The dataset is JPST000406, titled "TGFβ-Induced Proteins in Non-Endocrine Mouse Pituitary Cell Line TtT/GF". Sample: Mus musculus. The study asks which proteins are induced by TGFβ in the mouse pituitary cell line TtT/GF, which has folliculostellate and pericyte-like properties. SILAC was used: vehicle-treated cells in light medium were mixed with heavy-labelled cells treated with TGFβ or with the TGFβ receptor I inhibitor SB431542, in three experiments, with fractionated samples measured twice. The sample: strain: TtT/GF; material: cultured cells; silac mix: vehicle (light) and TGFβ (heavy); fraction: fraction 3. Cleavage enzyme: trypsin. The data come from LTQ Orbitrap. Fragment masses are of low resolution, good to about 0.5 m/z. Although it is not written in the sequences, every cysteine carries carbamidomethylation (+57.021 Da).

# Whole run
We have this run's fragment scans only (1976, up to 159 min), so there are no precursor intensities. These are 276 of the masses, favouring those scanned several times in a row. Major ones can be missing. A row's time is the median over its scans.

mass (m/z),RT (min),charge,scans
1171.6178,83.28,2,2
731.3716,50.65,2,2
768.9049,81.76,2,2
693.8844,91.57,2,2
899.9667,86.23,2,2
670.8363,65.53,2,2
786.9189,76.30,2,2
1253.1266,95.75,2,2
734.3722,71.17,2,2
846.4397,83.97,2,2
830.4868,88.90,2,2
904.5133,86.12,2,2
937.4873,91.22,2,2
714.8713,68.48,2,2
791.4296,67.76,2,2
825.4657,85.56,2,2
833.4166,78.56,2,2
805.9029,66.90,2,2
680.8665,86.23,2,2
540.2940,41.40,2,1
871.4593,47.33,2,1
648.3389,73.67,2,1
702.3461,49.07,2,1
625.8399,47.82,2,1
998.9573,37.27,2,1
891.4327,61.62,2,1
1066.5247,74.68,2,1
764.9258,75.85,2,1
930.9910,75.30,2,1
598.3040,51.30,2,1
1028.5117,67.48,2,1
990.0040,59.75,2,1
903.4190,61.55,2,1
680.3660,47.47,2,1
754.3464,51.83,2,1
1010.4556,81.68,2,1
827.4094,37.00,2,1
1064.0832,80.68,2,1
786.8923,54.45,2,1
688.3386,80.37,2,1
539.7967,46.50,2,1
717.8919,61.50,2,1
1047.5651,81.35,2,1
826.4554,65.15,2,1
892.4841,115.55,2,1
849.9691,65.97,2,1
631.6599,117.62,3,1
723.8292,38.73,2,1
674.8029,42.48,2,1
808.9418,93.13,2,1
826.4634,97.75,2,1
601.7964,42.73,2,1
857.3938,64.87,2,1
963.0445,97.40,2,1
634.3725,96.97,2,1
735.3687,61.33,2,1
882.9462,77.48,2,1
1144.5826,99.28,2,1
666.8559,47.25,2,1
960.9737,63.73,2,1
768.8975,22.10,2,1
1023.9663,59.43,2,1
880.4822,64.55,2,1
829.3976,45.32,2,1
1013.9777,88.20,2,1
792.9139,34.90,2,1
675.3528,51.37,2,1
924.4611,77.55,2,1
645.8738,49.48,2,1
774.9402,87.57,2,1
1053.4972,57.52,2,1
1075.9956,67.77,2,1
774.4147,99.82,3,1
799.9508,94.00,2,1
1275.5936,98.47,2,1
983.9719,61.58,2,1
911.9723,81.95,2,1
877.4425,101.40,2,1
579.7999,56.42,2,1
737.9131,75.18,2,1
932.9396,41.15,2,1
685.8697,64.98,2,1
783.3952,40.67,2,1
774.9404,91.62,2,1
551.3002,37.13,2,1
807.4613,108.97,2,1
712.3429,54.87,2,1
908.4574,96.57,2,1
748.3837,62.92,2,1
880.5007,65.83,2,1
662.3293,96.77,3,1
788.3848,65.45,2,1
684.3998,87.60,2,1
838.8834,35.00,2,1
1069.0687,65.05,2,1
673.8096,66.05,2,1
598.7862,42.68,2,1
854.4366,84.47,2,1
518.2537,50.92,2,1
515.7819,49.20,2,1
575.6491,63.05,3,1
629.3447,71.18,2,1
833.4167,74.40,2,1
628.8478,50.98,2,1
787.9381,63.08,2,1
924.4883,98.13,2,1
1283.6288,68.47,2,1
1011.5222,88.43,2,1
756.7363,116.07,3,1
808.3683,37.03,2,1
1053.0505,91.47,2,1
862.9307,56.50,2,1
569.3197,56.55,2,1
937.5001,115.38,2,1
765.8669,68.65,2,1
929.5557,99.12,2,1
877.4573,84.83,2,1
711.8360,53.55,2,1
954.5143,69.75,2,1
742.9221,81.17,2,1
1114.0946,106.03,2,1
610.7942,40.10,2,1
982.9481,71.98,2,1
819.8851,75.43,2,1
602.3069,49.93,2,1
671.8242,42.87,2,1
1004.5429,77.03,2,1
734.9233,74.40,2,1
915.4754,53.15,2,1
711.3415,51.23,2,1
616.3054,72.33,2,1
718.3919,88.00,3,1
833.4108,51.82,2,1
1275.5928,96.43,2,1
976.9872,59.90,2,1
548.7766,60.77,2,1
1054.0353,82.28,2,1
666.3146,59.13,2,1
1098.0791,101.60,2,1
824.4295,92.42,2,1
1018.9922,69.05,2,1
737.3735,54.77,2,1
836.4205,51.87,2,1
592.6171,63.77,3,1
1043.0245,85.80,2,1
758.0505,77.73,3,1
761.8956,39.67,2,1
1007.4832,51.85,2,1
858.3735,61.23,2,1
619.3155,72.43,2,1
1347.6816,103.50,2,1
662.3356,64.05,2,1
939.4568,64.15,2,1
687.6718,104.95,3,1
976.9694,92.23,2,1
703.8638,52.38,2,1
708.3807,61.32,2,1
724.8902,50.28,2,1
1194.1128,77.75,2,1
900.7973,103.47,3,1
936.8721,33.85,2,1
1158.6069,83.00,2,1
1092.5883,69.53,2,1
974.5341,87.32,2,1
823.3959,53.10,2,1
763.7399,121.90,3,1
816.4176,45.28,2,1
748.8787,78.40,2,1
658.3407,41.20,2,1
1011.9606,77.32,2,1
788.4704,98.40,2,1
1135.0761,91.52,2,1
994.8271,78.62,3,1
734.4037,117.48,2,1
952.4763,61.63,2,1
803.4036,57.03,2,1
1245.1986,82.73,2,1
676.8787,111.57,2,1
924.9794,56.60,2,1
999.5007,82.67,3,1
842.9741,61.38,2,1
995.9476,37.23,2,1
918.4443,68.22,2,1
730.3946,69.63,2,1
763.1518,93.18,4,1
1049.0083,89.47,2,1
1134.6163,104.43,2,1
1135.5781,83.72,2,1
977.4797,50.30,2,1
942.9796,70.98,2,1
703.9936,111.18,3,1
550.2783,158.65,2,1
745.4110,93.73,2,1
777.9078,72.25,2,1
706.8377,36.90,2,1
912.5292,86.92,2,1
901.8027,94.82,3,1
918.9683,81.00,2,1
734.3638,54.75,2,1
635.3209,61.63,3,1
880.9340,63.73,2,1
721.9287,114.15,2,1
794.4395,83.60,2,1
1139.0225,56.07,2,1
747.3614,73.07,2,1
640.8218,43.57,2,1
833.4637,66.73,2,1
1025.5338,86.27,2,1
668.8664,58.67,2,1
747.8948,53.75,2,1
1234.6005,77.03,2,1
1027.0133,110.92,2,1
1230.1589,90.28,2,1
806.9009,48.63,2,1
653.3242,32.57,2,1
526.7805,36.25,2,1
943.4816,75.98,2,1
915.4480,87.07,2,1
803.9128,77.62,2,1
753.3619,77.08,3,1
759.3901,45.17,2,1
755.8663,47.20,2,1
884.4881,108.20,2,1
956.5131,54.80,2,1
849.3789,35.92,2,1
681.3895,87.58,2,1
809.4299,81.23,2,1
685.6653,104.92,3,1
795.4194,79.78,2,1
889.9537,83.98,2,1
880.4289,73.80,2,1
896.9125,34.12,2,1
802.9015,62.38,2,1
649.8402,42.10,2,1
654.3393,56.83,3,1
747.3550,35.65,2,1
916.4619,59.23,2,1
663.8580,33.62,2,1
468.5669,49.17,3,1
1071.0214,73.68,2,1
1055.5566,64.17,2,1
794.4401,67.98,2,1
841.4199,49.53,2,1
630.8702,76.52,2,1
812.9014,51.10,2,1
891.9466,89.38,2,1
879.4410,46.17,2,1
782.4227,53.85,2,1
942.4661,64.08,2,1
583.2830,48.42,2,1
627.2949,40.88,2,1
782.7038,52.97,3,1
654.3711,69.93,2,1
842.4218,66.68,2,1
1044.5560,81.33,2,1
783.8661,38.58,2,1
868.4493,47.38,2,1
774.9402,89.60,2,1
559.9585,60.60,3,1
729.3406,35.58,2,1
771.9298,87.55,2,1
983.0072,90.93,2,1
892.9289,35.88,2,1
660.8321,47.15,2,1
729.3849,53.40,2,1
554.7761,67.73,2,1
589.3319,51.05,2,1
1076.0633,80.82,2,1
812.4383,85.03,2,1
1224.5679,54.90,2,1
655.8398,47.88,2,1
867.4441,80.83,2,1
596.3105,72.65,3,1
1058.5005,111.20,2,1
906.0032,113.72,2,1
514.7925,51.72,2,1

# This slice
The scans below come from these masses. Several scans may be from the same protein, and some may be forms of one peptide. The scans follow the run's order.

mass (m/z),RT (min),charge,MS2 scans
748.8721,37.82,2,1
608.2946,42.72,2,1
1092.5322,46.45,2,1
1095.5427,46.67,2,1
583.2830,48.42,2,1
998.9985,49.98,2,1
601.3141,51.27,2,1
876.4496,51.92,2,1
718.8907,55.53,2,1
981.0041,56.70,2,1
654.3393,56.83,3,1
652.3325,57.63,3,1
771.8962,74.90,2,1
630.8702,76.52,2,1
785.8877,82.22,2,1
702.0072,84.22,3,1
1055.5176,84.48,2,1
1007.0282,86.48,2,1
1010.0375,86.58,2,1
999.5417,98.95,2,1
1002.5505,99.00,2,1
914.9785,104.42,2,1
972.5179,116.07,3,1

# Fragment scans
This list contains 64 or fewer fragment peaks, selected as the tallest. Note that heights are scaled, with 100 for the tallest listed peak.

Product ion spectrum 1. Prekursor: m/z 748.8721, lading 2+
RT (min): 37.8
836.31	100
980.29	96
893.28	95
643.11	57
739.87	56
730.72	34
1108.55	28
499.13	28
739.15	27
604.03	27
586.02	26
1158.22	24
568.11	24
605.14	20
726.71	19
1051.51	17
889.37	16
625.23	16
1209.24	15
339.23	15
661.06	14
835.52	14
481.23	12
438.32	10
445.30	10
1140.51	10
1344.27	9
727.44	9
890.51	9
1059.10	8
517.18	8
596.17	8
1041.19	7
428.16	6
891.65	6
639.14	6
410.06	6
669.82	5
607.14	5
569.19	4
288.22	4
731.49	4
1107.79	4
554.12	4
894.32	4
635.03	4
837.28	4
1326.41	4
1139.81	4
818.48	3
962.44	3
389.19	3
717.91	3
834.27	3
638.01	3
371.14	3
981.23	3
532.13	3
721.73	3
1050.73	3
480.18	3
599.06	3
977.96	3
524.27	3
Assigned peaks:
y3+	339.23
y7+	739.15
y8+	836.31
y9+	893.28
y10+	980.29
y11+	1051.51
y12+	1108.55
y13+	1209.24
y14++	669.82
b6+	517.18
b7+	604.03
b8+	661.06
b12+	1059.10
b13+	1158.22
b15+	1344.27
y5-NH3+	568.11
y6-NH3+	625.23
y10-H2O+	962.44
b4-H2O+	371.14
b6-H2O+	499.13
b7-H2O+	586.02
b8-H2O+	643.11
b12-H2O+	1041.19
b13-H2O+	1140.51
b15-H2O+	1326.41
y4+ or y9-H2O++	438.32
precursor-H2O++	739.87
y5-NH3+ 13C	569.19
y10+ 13C	981.23
Possible sequences:
1. TGETGASGPPGFVGEK(+6.02) [99%]

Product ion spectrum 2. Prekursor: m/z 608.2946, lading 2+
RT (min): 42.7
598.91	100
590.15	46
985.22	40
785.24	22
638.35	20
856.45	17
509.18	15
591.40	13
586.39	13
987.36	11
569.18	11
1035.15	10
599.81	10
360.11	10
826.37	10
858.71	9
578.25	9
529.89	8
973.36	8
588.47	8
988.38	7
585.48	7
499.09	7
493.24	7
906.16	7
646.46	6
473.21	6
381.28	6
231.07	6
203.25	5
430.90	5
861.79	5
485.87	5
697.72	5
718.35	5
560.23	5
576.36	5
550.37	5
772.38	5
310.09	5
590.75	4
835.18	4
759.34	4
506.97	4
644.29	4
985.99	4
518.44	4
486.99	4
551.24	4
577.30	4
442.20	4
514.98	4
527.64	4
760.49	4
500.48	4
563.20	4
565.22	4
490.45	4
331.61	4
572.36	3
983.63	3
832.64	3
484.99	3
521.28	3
Assigned peaks:
y2+	310.09
y3+	381.28
y4+	509.18
y5+	638.35
y6+	785.24
y7+	856.45
y8+	985.22
b2+	231.07
b3+	360.11
b5+	578.25
b7+	835.18
b9+	1035.15
b5-H2O+	560.23
precursor-H2O++	598.91
Possible sequences:
1. VMEAFEQAER(+6.02) [99%]

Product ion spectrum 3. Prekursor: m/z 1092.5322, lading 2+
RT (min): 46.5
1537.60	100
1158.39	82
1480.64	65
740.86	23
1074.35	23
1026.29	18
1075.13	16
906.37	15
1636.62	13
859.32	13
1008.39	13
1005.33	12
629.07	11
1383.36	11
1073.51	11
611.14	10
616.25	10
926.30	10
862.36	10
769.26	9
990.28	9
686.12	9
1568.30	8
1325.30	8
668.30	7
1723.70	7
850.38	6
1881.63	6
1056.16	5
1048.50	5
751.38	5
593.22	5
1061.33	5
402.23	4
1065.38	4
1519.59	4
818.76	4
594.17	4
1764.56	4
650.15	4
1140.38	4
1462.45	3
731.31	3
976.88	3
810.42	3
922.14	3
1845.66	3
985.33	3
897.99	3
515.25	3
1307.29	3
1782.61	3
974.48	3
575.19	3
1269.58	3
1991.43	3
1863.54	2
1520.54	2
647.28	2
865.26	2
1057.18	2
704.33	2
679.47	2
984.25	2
Assigned peaks:
y3+	402.23
y4+	515.25
y5+	616.25
y6+	731.31
y7+	859.32
y8+	974.48
y9+	1061.33
y10+	1158.39
y12+	1383.36
y13+	1480.64
y13++	740.86
y14+	1537.60
y14++	769.26
y15+	1636.62
y15++	818.76
y16+	1723.70
y16++	862.36
y17++	897.99
y18++	926.30
y19++	976.88
y20++	1005.33
b8+	647.28
b9+	704.33
b12+	1026.29
b15+	1325.30
b19+	1782.61
b20+	1881.63
y10-H2O+	1140.38
y13-H2O+	1462.45
y14-H2O+	1519.59
b8-H2O+	629.07
b9-H2O+	686.12
b12-H2O+	1008.39
b15-H2O+	1307.29
b19-H2O+	1764.56
Possible sequences:
1. SSGTGASVGPPQPSDQDTLVQR [99%]

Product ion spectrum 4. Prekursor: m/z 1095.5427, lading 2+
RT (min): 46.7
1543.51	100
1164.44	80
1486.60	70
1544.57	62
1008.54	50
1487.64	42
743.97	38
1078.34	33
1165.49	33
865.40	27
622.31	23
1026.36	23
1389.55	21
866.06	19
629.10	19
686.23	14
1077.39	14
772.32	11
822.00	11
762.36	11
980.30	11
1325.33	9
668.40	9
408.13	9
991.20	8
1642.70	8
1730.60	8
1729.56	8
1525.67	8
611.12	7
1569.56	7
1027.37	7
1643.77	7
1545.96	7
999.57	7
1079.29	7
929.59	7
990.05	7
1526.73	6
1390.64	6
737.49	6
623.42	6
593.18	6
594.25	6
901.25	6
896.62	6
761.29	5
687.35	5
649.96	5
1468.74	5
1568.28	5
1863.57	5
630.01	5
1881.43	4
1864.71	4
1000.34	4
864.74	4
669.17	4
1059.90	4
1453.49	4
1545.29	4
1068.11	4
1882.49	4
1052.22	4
Relative to scan 3, this peptide measures about 6.02 Da heavier. Shared peaks include that scan's b12+ and b15+. Shifted by that mass: that scan's y3+ to 408.13, y5+ to 622.31, y7+ to 865.40, y8+ to 980.30, y10+ to 1164.44.
Assigned peaks:
y3+	408.13
y5+	622.31
y7+	865.40
y8+	980.30
y10+	1164.44
y12+	1389.55
y13+	1486.60
y13++	743.97
y14+	1543.51
y14++	772.32
y15+	1642.70
y15++	822.00
y20++	1008.54
b12+	1026.36
b15+	1325.33
b16+	1453.49
y13-H2O+	1468.74
y14-H2O+	1525.67
b8-H2O+	629.10
b9-H2O+ or y12-H2O++	686.23
y5+ 13C	623.42
b8-H2O+ 13C	630.01
b12+ 13C	1027.37
y10+ 13C	1165.49
y12+ 13C	1390.64
y13+ 13C	1487.64
y14-H2O+ 13C	1526.73
y14+ 13C	1544.57
y15+ 13C	1643.77
Possible sequences:
1. SSGTGASVGPPQPSDQDTLVQR(+6.02) [99%]

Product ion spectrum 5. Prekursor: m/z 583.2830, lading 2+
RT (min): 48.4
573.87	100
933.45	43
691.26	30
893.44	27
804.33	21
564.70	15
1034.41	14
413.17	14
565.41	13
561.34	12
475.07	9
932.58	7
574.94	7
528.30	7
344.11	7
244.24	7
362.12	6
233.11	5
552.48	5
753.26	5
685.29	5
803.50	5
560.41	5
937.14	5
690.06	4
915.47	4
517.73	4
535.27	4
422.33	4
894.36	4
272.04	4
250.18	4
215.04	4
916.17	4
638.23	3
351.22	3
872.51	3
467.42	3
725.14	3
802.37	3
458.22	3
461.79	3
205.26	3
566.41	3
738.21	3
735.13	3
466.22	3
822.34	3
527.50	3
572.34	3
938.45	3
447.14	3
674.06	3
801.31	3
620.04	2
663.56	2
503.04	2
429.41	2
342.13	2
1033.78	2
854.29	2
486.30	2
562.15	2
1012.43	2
Assigned peaks:
y2+	250.18
y3+	413.17
y4+	528.30
y5+	691.26
y6+	804.33
y7+	933.45
y8+	1034.41
y8++	517.73
b3+	362.12
b4+	475.07
b5+	638.23
b6+	753.26
y7-H2O+	915.47
b2-H2O+	215.04
b3-H2O+	344.11
a4+	447.14
precursor-H2O++	573.87
Possible sequences:
1. MTELYDYPK(+6.02) [99%]

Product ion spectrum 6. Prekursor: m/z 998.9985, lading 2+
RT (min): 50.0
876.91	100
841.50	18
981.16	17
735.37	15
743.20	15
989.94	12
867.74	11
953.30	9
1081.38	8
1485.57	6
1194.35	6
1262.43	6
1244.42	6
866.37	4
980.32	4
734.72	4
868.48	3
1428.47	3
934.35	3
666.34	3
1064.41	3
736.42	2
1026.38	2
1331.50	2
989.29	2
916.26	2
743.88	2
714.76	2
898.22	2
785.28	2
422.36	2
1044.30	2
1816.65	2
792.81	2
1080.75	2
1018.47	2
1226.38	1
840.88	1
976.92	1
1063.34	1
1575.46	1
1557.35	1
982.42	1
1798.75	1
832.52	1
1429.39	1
Assigned peaks:
y6+	735.37
y7+	866.37
y8+	953.30
y9+	1081.38
y10+	1194.35
y13+	1485.57
y13++	743.20
y15++	841.50
y16++	876.91
y17++	934.35
b9+	916.26
b10+	1044.30
b12+	1262.43
b15+	1575.46
b17+	1816.65
y9-NH3+	1064.41
y16-H2O++	867.74
b10-H2O+	1026.38
b12-H2O+	1244.42
precursor-H2O++	989.94
y6+ 13C	736.42
Possible sequences:
1. EDAPVGPHLQSMPSEQIR(+6.02) [99%]

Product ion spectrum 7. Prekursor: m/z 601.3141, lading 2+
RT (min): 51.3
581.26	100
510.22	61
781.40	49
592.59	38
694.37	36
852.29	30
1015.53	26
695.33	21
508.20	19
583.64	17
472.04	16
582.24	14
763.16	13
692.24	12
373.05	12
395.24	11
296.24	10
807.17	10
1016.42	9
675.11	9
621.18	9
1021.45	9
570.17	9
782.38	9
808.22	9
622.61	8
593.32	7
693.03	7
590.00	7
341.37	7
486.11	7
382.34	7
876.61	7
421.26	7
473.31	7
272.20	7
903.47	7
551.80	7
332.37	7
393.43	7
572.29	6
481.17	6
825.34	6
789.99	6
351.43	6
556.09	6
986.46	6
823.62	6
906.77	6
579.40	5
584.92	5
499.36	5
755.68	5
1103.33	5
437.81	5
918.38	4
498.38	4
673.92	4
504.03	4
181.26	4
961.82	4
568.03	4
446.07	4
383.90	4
Assigned peaks:
y2+	296.24
y3+	395.24
y4+	510.22
y5+	581.26
y6+	694.37
y7+	781.40
y8+	852.29
y9+	1015.53
y10++	551.80
b4+	421.26
b5+	508.20
b6+	621.18
b7+	692.24
b10+	1021.45
a6+	593.32
precursor-H2O++	592.59
y5+ 13C	582.24
y6+ 13C	695.33
y7+ 13C	782.38
y9+ 13C	1016.42
Possible sequences:
1. VSYASLADVDR(+6.02) [99%]

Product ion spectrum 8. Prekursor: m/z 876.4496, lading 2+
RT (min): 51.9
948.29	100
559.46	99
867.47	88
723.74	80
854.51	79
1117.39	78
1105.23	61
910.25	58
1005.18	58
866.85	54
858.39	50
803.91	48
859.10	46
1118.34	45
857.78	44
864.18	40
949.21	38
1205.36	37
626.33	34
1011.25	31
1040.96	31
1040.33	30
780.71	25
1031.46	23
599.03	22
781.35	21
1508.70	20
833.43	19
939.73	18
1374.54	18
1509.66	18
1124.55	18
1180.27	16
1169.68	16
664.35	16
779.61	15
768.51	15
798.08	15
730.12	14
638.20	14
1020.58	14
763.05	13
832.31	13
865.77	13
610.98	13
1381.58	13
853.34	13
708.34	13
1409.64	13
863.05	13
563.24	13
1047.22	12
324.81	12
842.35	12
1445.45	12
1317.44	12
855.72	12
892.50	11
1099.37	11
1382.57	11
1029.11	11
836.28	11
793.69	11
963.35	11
Assigned peaks:
y6+	638.20
y8+	853.34
y9+	910.25
y10+	1011.25
y11+	1124.55
b7+	842.35
y9-H2O+	892.50
b13-H2O+	1409.64
precursor-H2O++	867.47
Possible sequences:
1. QIQEEITGNTEALSGR(+6.02) [75%]

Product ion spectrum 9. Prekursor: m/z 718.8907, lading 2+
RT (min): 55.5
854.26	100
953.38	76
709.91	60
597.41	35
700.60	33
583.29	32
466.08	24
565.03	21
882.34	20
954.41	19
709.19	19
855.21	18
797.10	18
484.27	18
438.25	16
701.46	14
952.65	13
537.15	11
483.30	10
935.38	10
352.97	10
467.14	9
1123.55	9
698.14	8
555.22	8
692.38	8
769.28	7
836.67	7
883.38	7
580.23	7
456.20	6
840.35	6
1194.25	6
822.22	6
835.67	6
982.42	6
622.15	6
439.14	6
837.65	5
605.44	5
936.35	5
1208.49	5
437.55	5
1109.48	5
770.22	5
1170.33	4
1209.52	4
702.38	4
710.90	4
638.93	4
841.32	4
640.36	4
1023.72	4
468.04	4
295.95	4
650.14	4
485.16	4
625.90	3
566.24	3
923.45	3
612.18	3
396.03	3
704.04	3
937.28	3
Assigned peaks:
y3+	396.03
y4+	483.30
y5+	597.41
y7+	797.10
y8+	854.26
y9+	953.38
y11+	1123.55
b5+	484.27
b6+	583.29
b7+	640.36
b9+	840.35
b12+	1170.33
y5-NH3+	580.23
y6-H2O+	692.38
y9-H2O+	935.38
b3-H2O+	295.95
b4-H2O+	352.97
b7-H2O+	622.15
b8-H2O+	709.19
a5+	456.20
a6+	555.22
b5-H2O+ or y4-NH3+	466.08
precursor-H2O++	709.91
b5+ 13C	485.16
b9+ 13C	841.32
y8+ 13C	855.21
Possible sequences:
1. ELAGIVGSLNSENK(+6.02) [99%]

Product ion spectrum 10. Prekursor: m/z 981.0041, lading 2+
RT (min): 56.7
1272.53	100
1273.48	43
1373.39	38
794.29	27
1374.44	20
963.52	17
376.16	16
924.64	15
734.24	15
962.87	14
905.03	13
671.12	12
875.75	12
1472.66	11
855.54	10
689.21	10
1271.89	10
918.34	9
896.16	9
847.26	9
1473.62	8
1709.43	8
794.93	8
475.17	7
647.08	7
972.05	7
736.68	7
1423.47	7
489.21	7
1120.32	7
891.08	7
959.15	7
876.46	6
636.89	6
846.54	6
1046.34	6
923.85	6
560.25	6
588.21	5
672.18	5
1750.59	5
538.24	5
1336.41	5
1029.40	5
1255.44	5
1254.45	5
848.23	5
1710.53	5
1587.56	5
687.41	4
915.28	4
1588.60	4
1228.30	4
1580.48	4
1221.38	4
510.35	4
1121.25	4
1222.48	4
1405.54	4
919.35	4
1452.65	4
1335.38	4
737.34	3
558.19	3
Assigned peaks:
y5+	647.08
y6+	734.24
y7+	847.26
y8+	918.34
y9+	1046.34
y11+	1272.53
y11++	636.89
y12+	1373.39
y12++	687.41
y13+	1472.66
y13++	736.68
y14+	1587.56
y14++	794.29
y15+	1750.59
y15++	875.75
y16++	924.64
b4+	489.21
b5+	588.21
b6+	689.21
b8+	915.28
b14+	1580.48
b15++	855.54
b16++	905.03
y9-NH3+	1029.40
y11-H2O+	1254.45
y11-NH3+	1255.44
b6-H2O+	671.12
a5+	560.25
precursor-H2O++	972.05
y7+ 13C	848.23
y8+ 13C	919.35
y11+ 13C	1273.48
y12+ 13C	1374.44
y13+ 13C	1473.62
y14+ 13C	1588.60
Possible sequences:
1. LPYDVTPEQALSHEEVK(+6.02) [99%]

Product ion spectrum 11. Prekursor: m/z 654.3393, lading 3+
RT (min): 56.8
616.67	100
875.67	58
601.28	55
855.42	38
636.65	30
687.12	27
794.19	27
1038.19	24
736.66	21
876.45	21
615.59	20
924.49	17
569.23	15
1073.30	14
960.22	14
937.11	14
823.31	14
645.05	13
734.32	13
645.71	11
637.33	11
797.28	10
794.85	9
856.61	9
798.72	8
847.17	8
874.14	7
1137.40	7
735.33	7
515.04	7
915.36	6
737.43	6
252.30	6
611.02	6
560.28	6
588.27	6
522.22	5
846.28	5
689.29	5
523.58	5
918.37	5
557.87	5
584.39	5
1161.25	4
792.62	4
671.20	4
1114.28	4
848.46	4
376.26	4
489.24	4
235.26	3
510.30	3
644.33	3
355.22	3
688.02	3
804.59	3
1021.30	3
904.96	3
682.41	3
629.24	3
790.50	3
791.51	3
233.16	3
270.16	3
The same neutral mass as scan 10, at another charge and at about the same time. The peaks in common include scan 10's y6+, y8+, y11++, y12++, y13++, y14++, y15++ and y16++.
Assigned peaks:
y2+	252.30
y4+	510.30
y6+	734.32
y8+	918.37
y11++	636.65
y12++	687.12
y13++	736.66
y14++	794.19
y15++	875.67
y16++	924.49
y16+++	616.67
b4+	489.24
b6+	689.29
b8+	915.36
b9++	522.22
b10++	557.87
b15++	855.42
b16++	904.96
y2-NH3+	235.26
y5-H2O+	629.24
y6+ 13C	735.33
Possible sequences:
1. LPYDVTPEQALSHEEVK(+6.02) [99%]

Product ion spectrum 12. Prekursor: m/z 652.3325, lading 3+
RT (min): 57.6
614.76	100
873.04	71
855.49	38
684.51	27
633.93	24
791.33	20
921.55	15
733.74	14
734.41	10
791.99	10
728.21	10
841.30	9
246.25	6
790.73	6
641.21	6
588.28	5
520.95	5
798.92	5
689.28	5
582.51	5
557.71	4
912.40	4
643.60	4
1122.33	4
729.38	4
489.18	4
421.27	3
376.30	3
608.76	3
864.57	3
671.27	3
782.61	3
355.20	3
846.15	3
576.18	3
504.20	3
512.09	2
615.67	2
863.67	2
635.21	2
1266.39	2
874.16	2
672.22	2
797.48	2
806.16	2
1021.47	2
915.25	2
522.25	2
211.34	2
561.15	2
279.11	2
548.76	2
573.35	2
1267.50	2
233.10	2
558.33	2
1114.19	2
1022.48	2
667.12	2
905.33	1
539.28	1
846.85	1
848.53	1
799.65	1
Compared with scan 10, this peptide measures about 6.02 Da lighter. Recurring here: that scan's b4+, b5+, b6+, b8+ and b15++. Shifted by that mass, divided by the ion's charge: that scan's y5+ to 641.21, y6+ to 728.21, y7+ to 841.30, y8+ to 912.40, y11++ to 633.93.
Assigned peaks:
y2+	246.25
y4+	504.20
y5+	641.21
y6+	728.21
y7+	841.30
y7++	421.27
y8+	912.40
y9++	520.95
y11++	633.93
y12++	684.51
y13++	733.74
y15++	873.04
y16++	921.55
b4+	489.18
b5+	588.28
b6+	689.28
b8+	915.25
b10++	557.71
b14++	790.73
b15++	855.49
b6-H2O+	671.27
b11++ or y16+++	614.76
y6+ 13C	729.38
Possible sequences:
1. LPYDVTPEQALSHEEVK [99%]

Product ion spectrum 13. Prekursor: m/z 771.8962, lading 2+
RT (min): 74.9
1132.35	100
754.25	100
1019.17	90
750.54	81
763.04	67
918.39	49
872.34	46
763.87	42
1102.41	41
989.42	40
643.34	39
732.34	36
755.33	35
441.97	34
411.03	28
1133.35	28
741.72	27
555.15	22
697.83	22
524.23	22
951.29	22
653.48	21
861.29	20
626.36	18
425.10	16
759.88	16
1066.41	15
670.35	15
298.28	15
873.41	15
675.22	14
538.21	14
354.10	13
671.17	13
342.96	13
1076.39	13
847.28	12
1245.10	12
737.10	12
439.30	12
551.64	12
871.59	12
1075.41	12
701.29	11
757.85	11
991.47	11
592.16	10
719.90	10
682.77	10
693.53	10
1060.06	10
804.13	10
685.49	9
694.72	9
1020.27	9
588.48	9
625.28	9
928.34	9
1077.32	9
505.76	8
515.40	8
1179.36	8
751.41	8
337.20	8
Assigned peaks:
y5+	670.35
y7+	872.34
y8+	1019.17
y9+	1132.35
b4+	411.03
b5+	524.23
precursor-H2O++	763.04
y8+ 13C	1020.27
y9+ 13C	1133.35
Possible sequences:
1. SPLIIFSDCDLEK(+6.02) [70%]

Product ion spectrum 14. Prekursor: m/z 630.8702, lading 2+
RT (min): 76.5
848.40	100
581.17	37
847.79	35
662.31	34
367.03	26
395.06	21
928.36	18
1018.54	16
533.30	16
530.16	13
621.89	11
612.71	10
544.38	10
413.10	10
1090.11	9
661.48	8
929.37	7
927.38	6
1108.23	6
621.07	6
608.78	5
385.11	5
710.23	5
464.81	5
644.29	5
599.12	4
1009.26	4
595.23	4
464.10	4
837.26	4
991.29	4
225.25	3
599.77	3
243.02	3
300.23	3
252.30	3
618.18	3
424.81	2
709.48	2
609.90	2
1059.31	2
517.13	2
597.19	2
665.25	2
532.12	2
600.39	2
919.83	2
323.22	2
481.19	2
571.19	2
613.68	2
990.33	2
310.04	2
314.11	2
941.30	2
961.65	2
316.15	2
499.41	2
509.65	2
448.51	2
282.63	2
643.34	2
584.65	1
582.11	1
Assigned peaks:
y3+	323.22
y5+	533.30
y6+	662.31
y7+	848.40
y7++	424.81
y9+	1018.54
b2+	243.02
b4+	413.10
b5+	599.12
y6-H2O+	644.29
b4-H2O+	395.06
b5-H2O+	581.17
b6-H2O+	710.23
a4+	385.11
precursor-H2O++	621.89
b5-H2O+ 13C	582.11
Possible sequences:
1. ELGIWEPLAVK(+6.02) [99%]

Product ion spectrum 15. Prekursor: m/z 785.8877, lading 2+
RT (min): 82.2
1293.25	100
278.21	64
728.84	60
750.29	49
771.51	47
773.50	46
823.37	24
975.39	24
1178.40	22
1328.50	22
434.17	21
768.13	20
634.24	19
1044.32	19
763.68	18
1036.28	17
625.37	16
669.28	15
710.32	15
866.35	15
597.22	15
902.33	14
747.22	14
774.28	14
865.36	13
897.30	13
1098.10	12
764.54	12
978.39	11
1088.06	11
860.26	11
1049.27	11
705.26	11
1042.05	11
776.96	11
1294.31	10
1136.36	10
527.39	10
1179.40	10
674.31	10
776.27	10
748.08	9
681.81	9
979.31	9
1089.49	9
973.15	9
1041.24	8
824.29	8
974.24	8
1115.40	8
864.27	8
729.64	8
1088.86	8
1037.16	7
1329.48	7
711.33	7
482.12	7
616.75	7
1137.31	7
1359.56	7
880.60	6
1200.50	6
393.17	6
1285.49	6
Assigned peaks:
y2+	278.21
y3+	393.17
y5+	669.28
y7+	897.30
y8+	1044.32
y9+	1115.40
y11+	1359.56
y12++	728.84
b6+	527.39
b7+	674.31
b8+	773.50
b9+	902.33
b10+	1049.27
b11+	1178.40
b12+	1293.25
precursor-H2O++	776.96
b11+ 13C	1179.40
b12+ 13C	1294.31
Possible sequences:
1. GGPPFAFVEFEDPR(+6.02) [99%]

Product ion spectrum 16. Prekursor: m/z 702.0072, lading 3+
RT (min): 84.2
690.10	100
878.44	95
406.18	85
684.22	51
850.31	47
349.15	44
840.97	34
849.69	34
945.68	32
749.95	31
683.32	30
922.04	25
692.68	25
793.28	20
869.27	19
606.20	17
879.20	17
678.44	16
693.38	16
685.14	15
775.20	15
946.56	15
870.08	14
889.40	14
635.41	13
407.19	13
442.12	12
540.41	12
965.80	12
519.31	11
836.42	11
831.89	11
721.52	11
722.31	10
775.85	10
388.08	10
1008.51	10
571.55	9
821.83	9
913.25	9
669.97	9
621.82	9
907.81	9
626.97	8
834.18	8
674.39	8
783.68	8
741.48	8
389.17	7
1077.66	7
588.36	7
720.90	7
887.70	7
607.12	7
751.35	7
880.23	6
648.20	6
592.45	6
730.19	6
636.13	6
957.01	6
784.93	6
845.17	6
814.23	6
Assigned peaks:
y3+	349.15
y4+	406.18
y5+	519.31
y6+	606.20
y7+	721.52
y8+	834.18
b6+	635.41
b10++	571.55
b12++	692.68
b13++	749.95
b14++	793.28
b15++	850.31
b16++	878.44
b17++	922.04
b18++	965.80
y4-H2O+	388.08
y6-H2O+	588.36
b9-H2O+	1008.51
b11-H2O++	626.97
b12-H2O++	683.32
b15-H2O++	840.97
y4+ 13C	407.19
y6+ 13C	607.12
Possible sequences:
1. EHAPSIIFMDEIDSIGSSR [99%]

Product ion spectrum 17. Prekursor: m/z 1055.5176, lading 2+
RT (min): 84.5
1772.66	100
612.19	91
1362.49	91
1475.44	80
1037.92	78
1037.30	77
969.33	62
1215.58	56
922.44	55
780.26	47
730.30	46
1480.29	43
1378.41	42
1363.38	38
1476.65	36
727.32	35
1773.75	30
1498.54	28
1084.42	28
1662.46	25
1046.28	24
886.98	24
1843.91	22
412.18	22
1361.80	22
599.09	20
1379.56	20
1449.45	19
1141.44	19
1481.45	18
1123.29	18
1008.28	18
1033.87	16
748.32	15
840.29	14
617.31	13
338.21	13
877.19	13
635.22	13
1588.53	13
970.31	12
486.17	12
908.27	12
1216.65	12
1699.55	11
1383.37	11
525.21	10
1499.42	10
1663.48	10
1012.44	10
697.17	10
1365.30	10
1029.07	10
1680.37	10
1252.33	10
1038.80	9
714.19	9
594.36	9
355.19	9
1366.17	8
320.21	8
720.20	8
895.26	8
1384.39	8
Compared with scan 16, the neutral mass is about 6.02 Da heavier. Shared peaks include that scan's b6+. Moved by the same mass: that scan's y3+ to 355.19, y4+ to 412.18, y5+ to 525.21, y6+ to 612.19, y7+ to 727.32.
Assigned peaks:
y3+	355.19
y4+	412.18
y5+	525.21
y6+	612.19
y7+	727.32
y8+	840.29
y9+	969.33
y10+	1084.42
y11+	1215.58
y12+	1362.49
y13+	1475.44
y14+	1588.53
y16+	1772.66
y16++	886.98
y17+	1843.91
y17++	922.44
b3+	338.21
b6+	635.22
b7+	748.32
b8+	895.26
b10+	1141.44
b12+	1383.37
b13+	1498.54
b6-H2O+	617.31
b7-H2O+	730.30
b8-H2O+	877.19
b9-H2O+	1008.28
b10-H2O+	1123.29
b11-H2O+	1252.33
a7+	720.20
precursor-H2O++	1046.28
y9+ 13C	970.31
y11+ 13C	1216.65
y12+ 13C	1363.38
b12+ 13C	1384.39
b13+ 13C	1499.42
y16+ 13C	1773.75
Possible sequences:
1. EHAPSIIFMDEIDSIGSSR(+6.02) [99%]

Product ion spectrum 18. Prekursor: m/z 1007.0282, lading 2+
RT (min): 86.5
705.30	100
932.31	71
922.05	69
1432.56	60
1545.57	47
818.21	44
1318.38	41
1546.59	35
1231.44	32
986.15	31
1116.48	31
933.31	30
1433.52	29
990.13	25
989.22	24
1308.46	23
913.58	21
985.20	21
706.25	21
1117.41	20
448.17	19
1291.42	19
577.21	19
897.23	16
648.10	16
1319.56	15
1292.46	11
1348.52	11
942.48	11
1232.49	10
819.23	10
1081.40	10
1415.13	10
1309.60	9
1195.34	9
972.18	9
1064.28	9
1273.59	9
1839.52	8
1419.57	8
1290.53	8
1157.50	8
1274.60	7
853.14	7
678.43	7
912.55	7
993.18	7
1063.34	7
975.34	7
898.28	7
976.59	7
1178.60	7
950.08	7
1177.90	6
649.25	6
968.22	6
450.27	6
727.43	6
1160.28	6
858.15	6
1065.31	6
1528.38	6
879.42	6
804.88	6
Assigned peaks:
y3+	448.17
y4+	577.21
y5+	648.10
y6+	705.30
y7+	818.21
y8+	932.31
y10+	1116.48
y11+	1231.44
y12+	1318.38
y13+	1432.56
y14+	1545.57
y17++	922.05
b9+	897.23
b11+	1081.40
b12+	1195.34
b13+	1308.46
y9-H2O+	985.20
b5-H2O+	450.27
b7-NH3+	678.43
b9-H2O+	879.42
b10-NH3+	993.18
b11-H2O+	1063.34
b11-NH3+	1064.28
b12-NH3+	1178.60
b13-H2O+	1290.53
b13-NH3+	1291.42
b14-NH3+	1348.52
b15-NH3+	1419.57
y5+ 13C	649.25
y6+ 13C	706.25
y7+ 13C	819.23
b9+ 13C	898.28
y8+ 13C	933.31
b11-NH3+ 13C	1065.31
y10+ 13C	1117.41
y11+ 13C	1232.49
b13-NH3+ 13C	1292.46
b13+ 13C	1309.60
y12+ 13C	1319.56
y13+ 13C	1433.52
y14+ 13C	1546.59
Possible sequences:
1. IGPSILNSDLANLGAECLR [99%]

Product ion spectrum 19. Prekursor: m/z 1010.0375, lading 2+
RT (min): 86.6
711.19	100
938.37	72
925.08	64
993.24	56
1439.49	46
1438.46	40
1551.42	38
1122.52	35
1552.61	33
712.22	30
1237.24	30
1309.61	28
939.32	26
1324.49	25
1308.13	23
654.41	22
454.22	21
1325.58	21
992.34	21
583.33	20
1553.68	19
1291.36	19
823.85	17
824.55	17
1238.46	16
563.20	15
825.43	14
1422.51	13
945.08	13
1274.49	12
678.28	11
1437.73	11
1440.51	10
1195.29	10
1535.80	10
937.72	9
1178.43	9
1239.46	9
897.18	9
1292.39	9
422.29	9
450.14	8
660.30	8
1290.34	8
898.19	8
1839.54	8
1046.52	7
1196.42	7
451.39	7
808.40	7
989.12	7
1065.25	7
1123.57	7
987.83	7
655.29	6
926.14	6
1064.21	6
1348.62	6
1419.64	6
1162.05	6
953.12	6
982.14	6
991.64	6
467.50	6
Compared with scan 18, this peptide measures about 6.02 Da heavier. The peaks in common include that scan's b9+ and b12+. Moved by the same mass: that scan's y3+ to 454.22, y4+ to 583.33, y5+ to 654.41, y6+ to 711.19, y8+ to 938.37.
Assigned peaks:
y3+	454.22
y4+	583.33
y5+	654.41
y6+	711.19
y8+	938.37
y10+	1122.52
y12+	1324.49
y13+	1438.46
y14+	1551.42
y17++	925.08
b9+	897.18
b12+	1195.29
y15-H2O++	823.85
b5-H2O+	450.14
b6-H2O+	563.20
b7-NH3+	678.28
b12-NH3+	1178.43
b14-NH3+	1348.62
b15-NH3+	1419.64
b10-H2O+ or y9-NH3+	992.34
y5+ 13C	655.29
y6+ 13C	712.22
y8+ 13C	939.32
y10+ 13C	1123.57
b12+ 13C	1196.42
y12+ 13C	1325.58
y14+ 13C	1552.61
Possible sequences:
1. IGPSILNSDLANLGAECLR(+6.02) [99%]

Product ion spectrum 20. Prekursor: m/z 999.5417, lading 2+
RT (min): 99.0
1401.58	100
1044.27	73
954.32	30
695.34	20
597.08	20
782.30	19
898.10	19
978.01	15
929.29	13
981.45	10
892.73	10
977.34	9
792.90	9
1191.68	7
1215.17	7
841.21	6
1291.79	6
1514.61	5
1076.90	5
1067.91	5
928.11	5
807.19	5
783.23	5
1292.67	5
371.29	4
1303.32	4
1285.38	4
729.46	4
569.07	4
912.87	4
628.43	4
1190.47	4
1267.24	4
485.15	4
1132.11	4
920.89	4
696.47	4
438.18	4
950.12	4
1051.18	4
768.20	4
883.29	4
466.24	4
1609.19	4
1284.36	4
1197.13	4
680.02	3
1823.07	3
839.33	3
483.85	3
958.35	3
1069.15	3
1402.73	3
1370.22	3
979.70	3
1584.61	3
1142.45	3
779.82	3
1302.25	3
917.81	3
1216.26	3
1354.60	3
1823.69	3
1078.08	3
Assigned peaks:
y10+	1044.27
y13+	1401.58
y14+	1514.61
b6+	597.08
b8+	841.21
b9+	954.32
b18+	1823.69
y9-H2O+	929.29
b5-H2O+	466.24
a6+	569.07
y13+ 13C	1402.73
Possible sequences:
1. LAADLLPFIPSMTPGEVAR [99%]

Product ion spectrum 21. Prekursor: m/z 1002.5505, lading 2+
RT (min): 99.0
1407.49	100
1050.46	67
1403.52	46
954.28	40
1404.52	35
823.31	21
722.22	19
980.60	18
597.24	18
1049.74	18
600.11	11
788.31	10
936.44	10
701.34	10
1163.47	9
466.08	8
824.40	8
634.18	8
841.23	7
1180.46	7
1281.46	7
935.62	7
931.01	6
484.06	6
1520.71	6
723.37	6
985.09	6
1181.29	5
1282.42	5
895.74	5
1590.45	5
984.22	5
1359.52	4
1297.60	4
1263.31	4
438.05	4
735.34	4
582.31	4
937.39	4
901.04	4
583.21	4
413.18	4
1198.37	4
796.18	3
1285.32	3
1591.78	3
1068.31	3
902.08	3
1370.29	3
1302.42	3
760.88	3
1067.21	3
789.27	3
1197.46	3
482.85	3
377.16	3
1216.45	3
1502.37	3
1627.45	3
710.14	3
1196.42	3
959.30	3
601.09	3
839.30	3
Compared with scan 20, this peptide measures about 6.02 Da heavier. The peaks in common include that scan's b6+, b8+ and b9+. Shifted by that mass: scan 20's y10+ to 1050.46, y13+ to 1407.49, y14+ to 1520.71.
Assigned peaks:
y6+	634.18
y7+	735.34
y10+	1050.46
y11+	1163.47
y11++	582.31
y13+	1407.49
y14+	1520.71
y14++	760.88
b5+	484.06
b6+	597.24
b8+	841.23
b9+	954.28
b5-H2O+	466.08
b8-H2O+	823.31
b9-H2O+	936.44
b8-H2O+ 13C	824.40
b9-H2O+ 13C	937.39
Possible sequences:
1. LAADLLPFIPSMTPGEVAR(+6.02) [70%]

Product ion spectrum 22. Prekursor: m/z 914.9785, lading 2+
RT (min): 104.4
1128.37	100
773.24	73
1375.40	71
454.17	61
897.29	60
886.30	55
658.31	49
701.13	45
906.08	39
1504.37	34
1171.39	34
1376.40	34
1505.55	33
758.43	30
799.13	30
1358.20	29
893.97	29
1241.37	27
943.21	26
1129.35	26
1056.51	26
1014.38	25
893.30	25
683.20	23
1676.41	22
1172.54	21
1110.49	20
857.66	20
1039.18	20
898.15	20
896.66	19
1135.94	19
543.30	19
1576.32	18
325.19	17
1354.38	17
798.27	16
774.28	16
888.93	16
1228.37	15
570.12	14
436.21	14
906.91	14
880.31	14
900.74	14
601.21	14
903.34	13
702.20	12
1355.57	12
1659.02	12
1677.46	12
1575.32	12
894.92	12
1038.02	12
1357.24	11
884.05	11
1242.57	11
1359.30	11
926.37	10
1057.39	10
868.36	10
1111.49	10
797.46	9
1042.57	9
Assigned peaks:
y3+	325.19
y4+	454.17
y5+	601.21
y6+	658.31
y7+	773.24
y8+	886.30
y9+	1014.38
y10+	1128.37
y11+	1241.37
y12+	1354.38
b6+	701.13
b8+	943.21
b9+	1056.51
b10+	1171.39
b11+	1228.37
b12+	1375.40
b13+	1504.37
y8-H2O+	868.36
b5-H2O+	570.12
b6-H2O+	683.20
b7-NH3+	798.27
b8-NH3+	926.37
precursor-H2O++	906.08
b6+ 13C	702.20
y7+ 13C	774.28
b9+ 13C	1057.39
y10+ 13C	1129.35
b10+ 13C	1172.54
y11+ 13C	1242.57
y12+ 13C	1355.57
b12+ 13C	1376.40
b13+ 13C	1505.55
Possible sequences:
1. TMLELLNQLDGFEATK(+6.02) [99%]

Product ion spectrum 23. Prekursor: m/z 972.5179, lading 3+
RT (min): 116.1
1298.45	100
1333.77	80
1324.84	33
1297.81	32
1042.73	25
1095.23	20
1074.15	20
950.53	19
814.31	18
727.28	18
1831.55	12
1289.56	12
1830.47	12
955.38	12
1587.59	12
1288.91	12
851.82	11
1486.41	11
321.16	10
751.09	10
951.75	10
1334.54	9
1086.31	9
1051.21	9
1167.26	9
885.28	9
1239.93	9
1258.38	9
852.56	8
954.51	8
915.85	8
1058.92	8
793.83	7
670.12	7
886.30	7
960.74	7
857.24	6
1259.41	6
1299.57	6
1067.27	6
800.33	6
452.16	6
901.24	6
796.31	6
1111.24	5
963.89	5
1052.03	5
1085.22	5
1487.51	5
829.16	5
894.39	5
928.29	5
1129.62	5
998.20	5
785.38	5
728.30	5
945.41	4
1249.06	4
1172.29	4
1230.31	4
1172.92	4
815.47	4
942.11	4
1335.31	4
Assigned peaks:
y3+	321.16
y6+	670.12
y7+	727.28
y8+	814.31
b5+	452.16
b11+	998.20
b13+	1258.38
b15+	1486.41
b16+	1587.59
b19++	915.85
b23++	1095.23
b25++	1167.26
b27++	1298.45
b28++	1333.77
y19-H2O++	950.53
b16-H2O++	785.38
b18-H2O++	857.24
b22-H2O++	1042.73
b28-H2O++	1324.84
b22++ or y21-H2O++	1051.21
b23-H2O++ or b23-NH3++	1086.31
b26-H2O++ or b26-NH3++	1239.93
y26++ or b27-H2O++	1288.91
y7+ 13C	728.30
y8+ 13C	815.47
b13+ 13C	1259.41
b15+ 13C	1487.51
Possible sequences:
1. LGAPISSGLSDLFDLTSGVGTLSGSYVAPK(+6.02) [90%]

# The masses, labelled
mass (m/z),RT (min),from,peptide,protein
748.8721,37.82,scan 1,TGETGASGPPGFVGEK(+6.02),Col1a2
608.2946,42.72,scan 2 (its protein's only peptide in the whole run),VMEAFEQAER(+6.02),Bckdha (rests on one peptide)
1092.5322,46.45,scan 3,SSGTGASVGPPQPSDQDTLVQR,Pdlim5
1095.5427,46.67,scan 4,SSGTGASVGPPQPSDQDTLVQR(+6.02),Pdlim5
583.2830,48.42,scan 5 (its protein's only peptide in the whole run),MTELYDYPK(+6.02),Prep (rests on one peptide)
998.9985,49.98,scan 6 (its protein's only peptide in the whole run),EDAPVGPHLQSMPSEQIR(+6.02),Eif3a (rests on one peptide)
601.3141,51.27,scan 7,VSYASLADVDR(+6.02),Aldh1l2
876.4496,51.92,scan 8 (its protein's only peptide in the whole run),QIQEEITGNTEALSGR(+6.02) (uncertain),"Parva, if the peptide is right (rests on one peptide)"
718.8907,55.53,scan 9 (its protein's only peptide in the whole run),ELAGIVGSLNSENK(+6.02),Thumpd1 (rests on one peptide)
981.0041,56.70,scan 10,LPYDVTPEQALSHEEVK(+6.02),Iqgap1
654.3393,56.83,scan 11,LPYDVTPEQALSHEEVK(+6.02),Iqgap1
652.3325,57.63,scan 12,LPYDVTPEQALSHEEVK,Iqgap1
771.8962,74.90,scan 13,SPLIIFSDCDLEK(+6.02) (uncertain),"Aldh1l2, if the peptide is right"
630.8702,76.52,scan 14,ELGIWEPLAVK(+6.02),Cct3
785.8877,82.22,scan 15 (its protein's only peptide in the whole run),GGPPFAFVEFEDPR(+6.02),Srsf1 (rests on one peptide)
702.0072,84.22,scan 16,EHAPSIIFMDEIDSIGSSR,Psmc5
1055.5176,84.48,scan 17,EHAPSIIFMDEIDSIGSSR(+6.02),Psmc5
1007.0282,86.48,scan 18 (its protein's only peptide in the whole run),IGPSILNSDLANLGAECLR,Rpe (rests on one peptide)
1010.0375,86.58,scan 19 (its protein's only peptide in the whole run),IGPSILNSDLANLGAECLR(+6.02),Rpe (rests on one peptide)
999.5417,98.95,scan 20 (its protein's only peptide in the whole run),LAADLLPFIPSMTPGEVAR,Tbrg4 (rests on one peptide)
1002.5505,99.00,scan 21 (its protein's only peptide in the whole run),LAADLLPFIPSMTPGEVAR(+6.02) (uncertain),"Tbrg4, if the peptide is right (rests on one peptide)"
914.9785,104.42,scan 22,TMLELLNQLDGFEATK(+6.02),Psmc5
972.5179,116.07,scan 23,LGAPISSGLSDLFDLTSGVGTLSGSYVAPK(+6.02),Ap1b1

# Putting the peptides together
- Scans 16, 17 and 22: 2 peptides of 26S proteasome regulatory subunit 8 (Psmc5, P62196). These scans cover residues 240-258 and 272-287 of its 406 residues.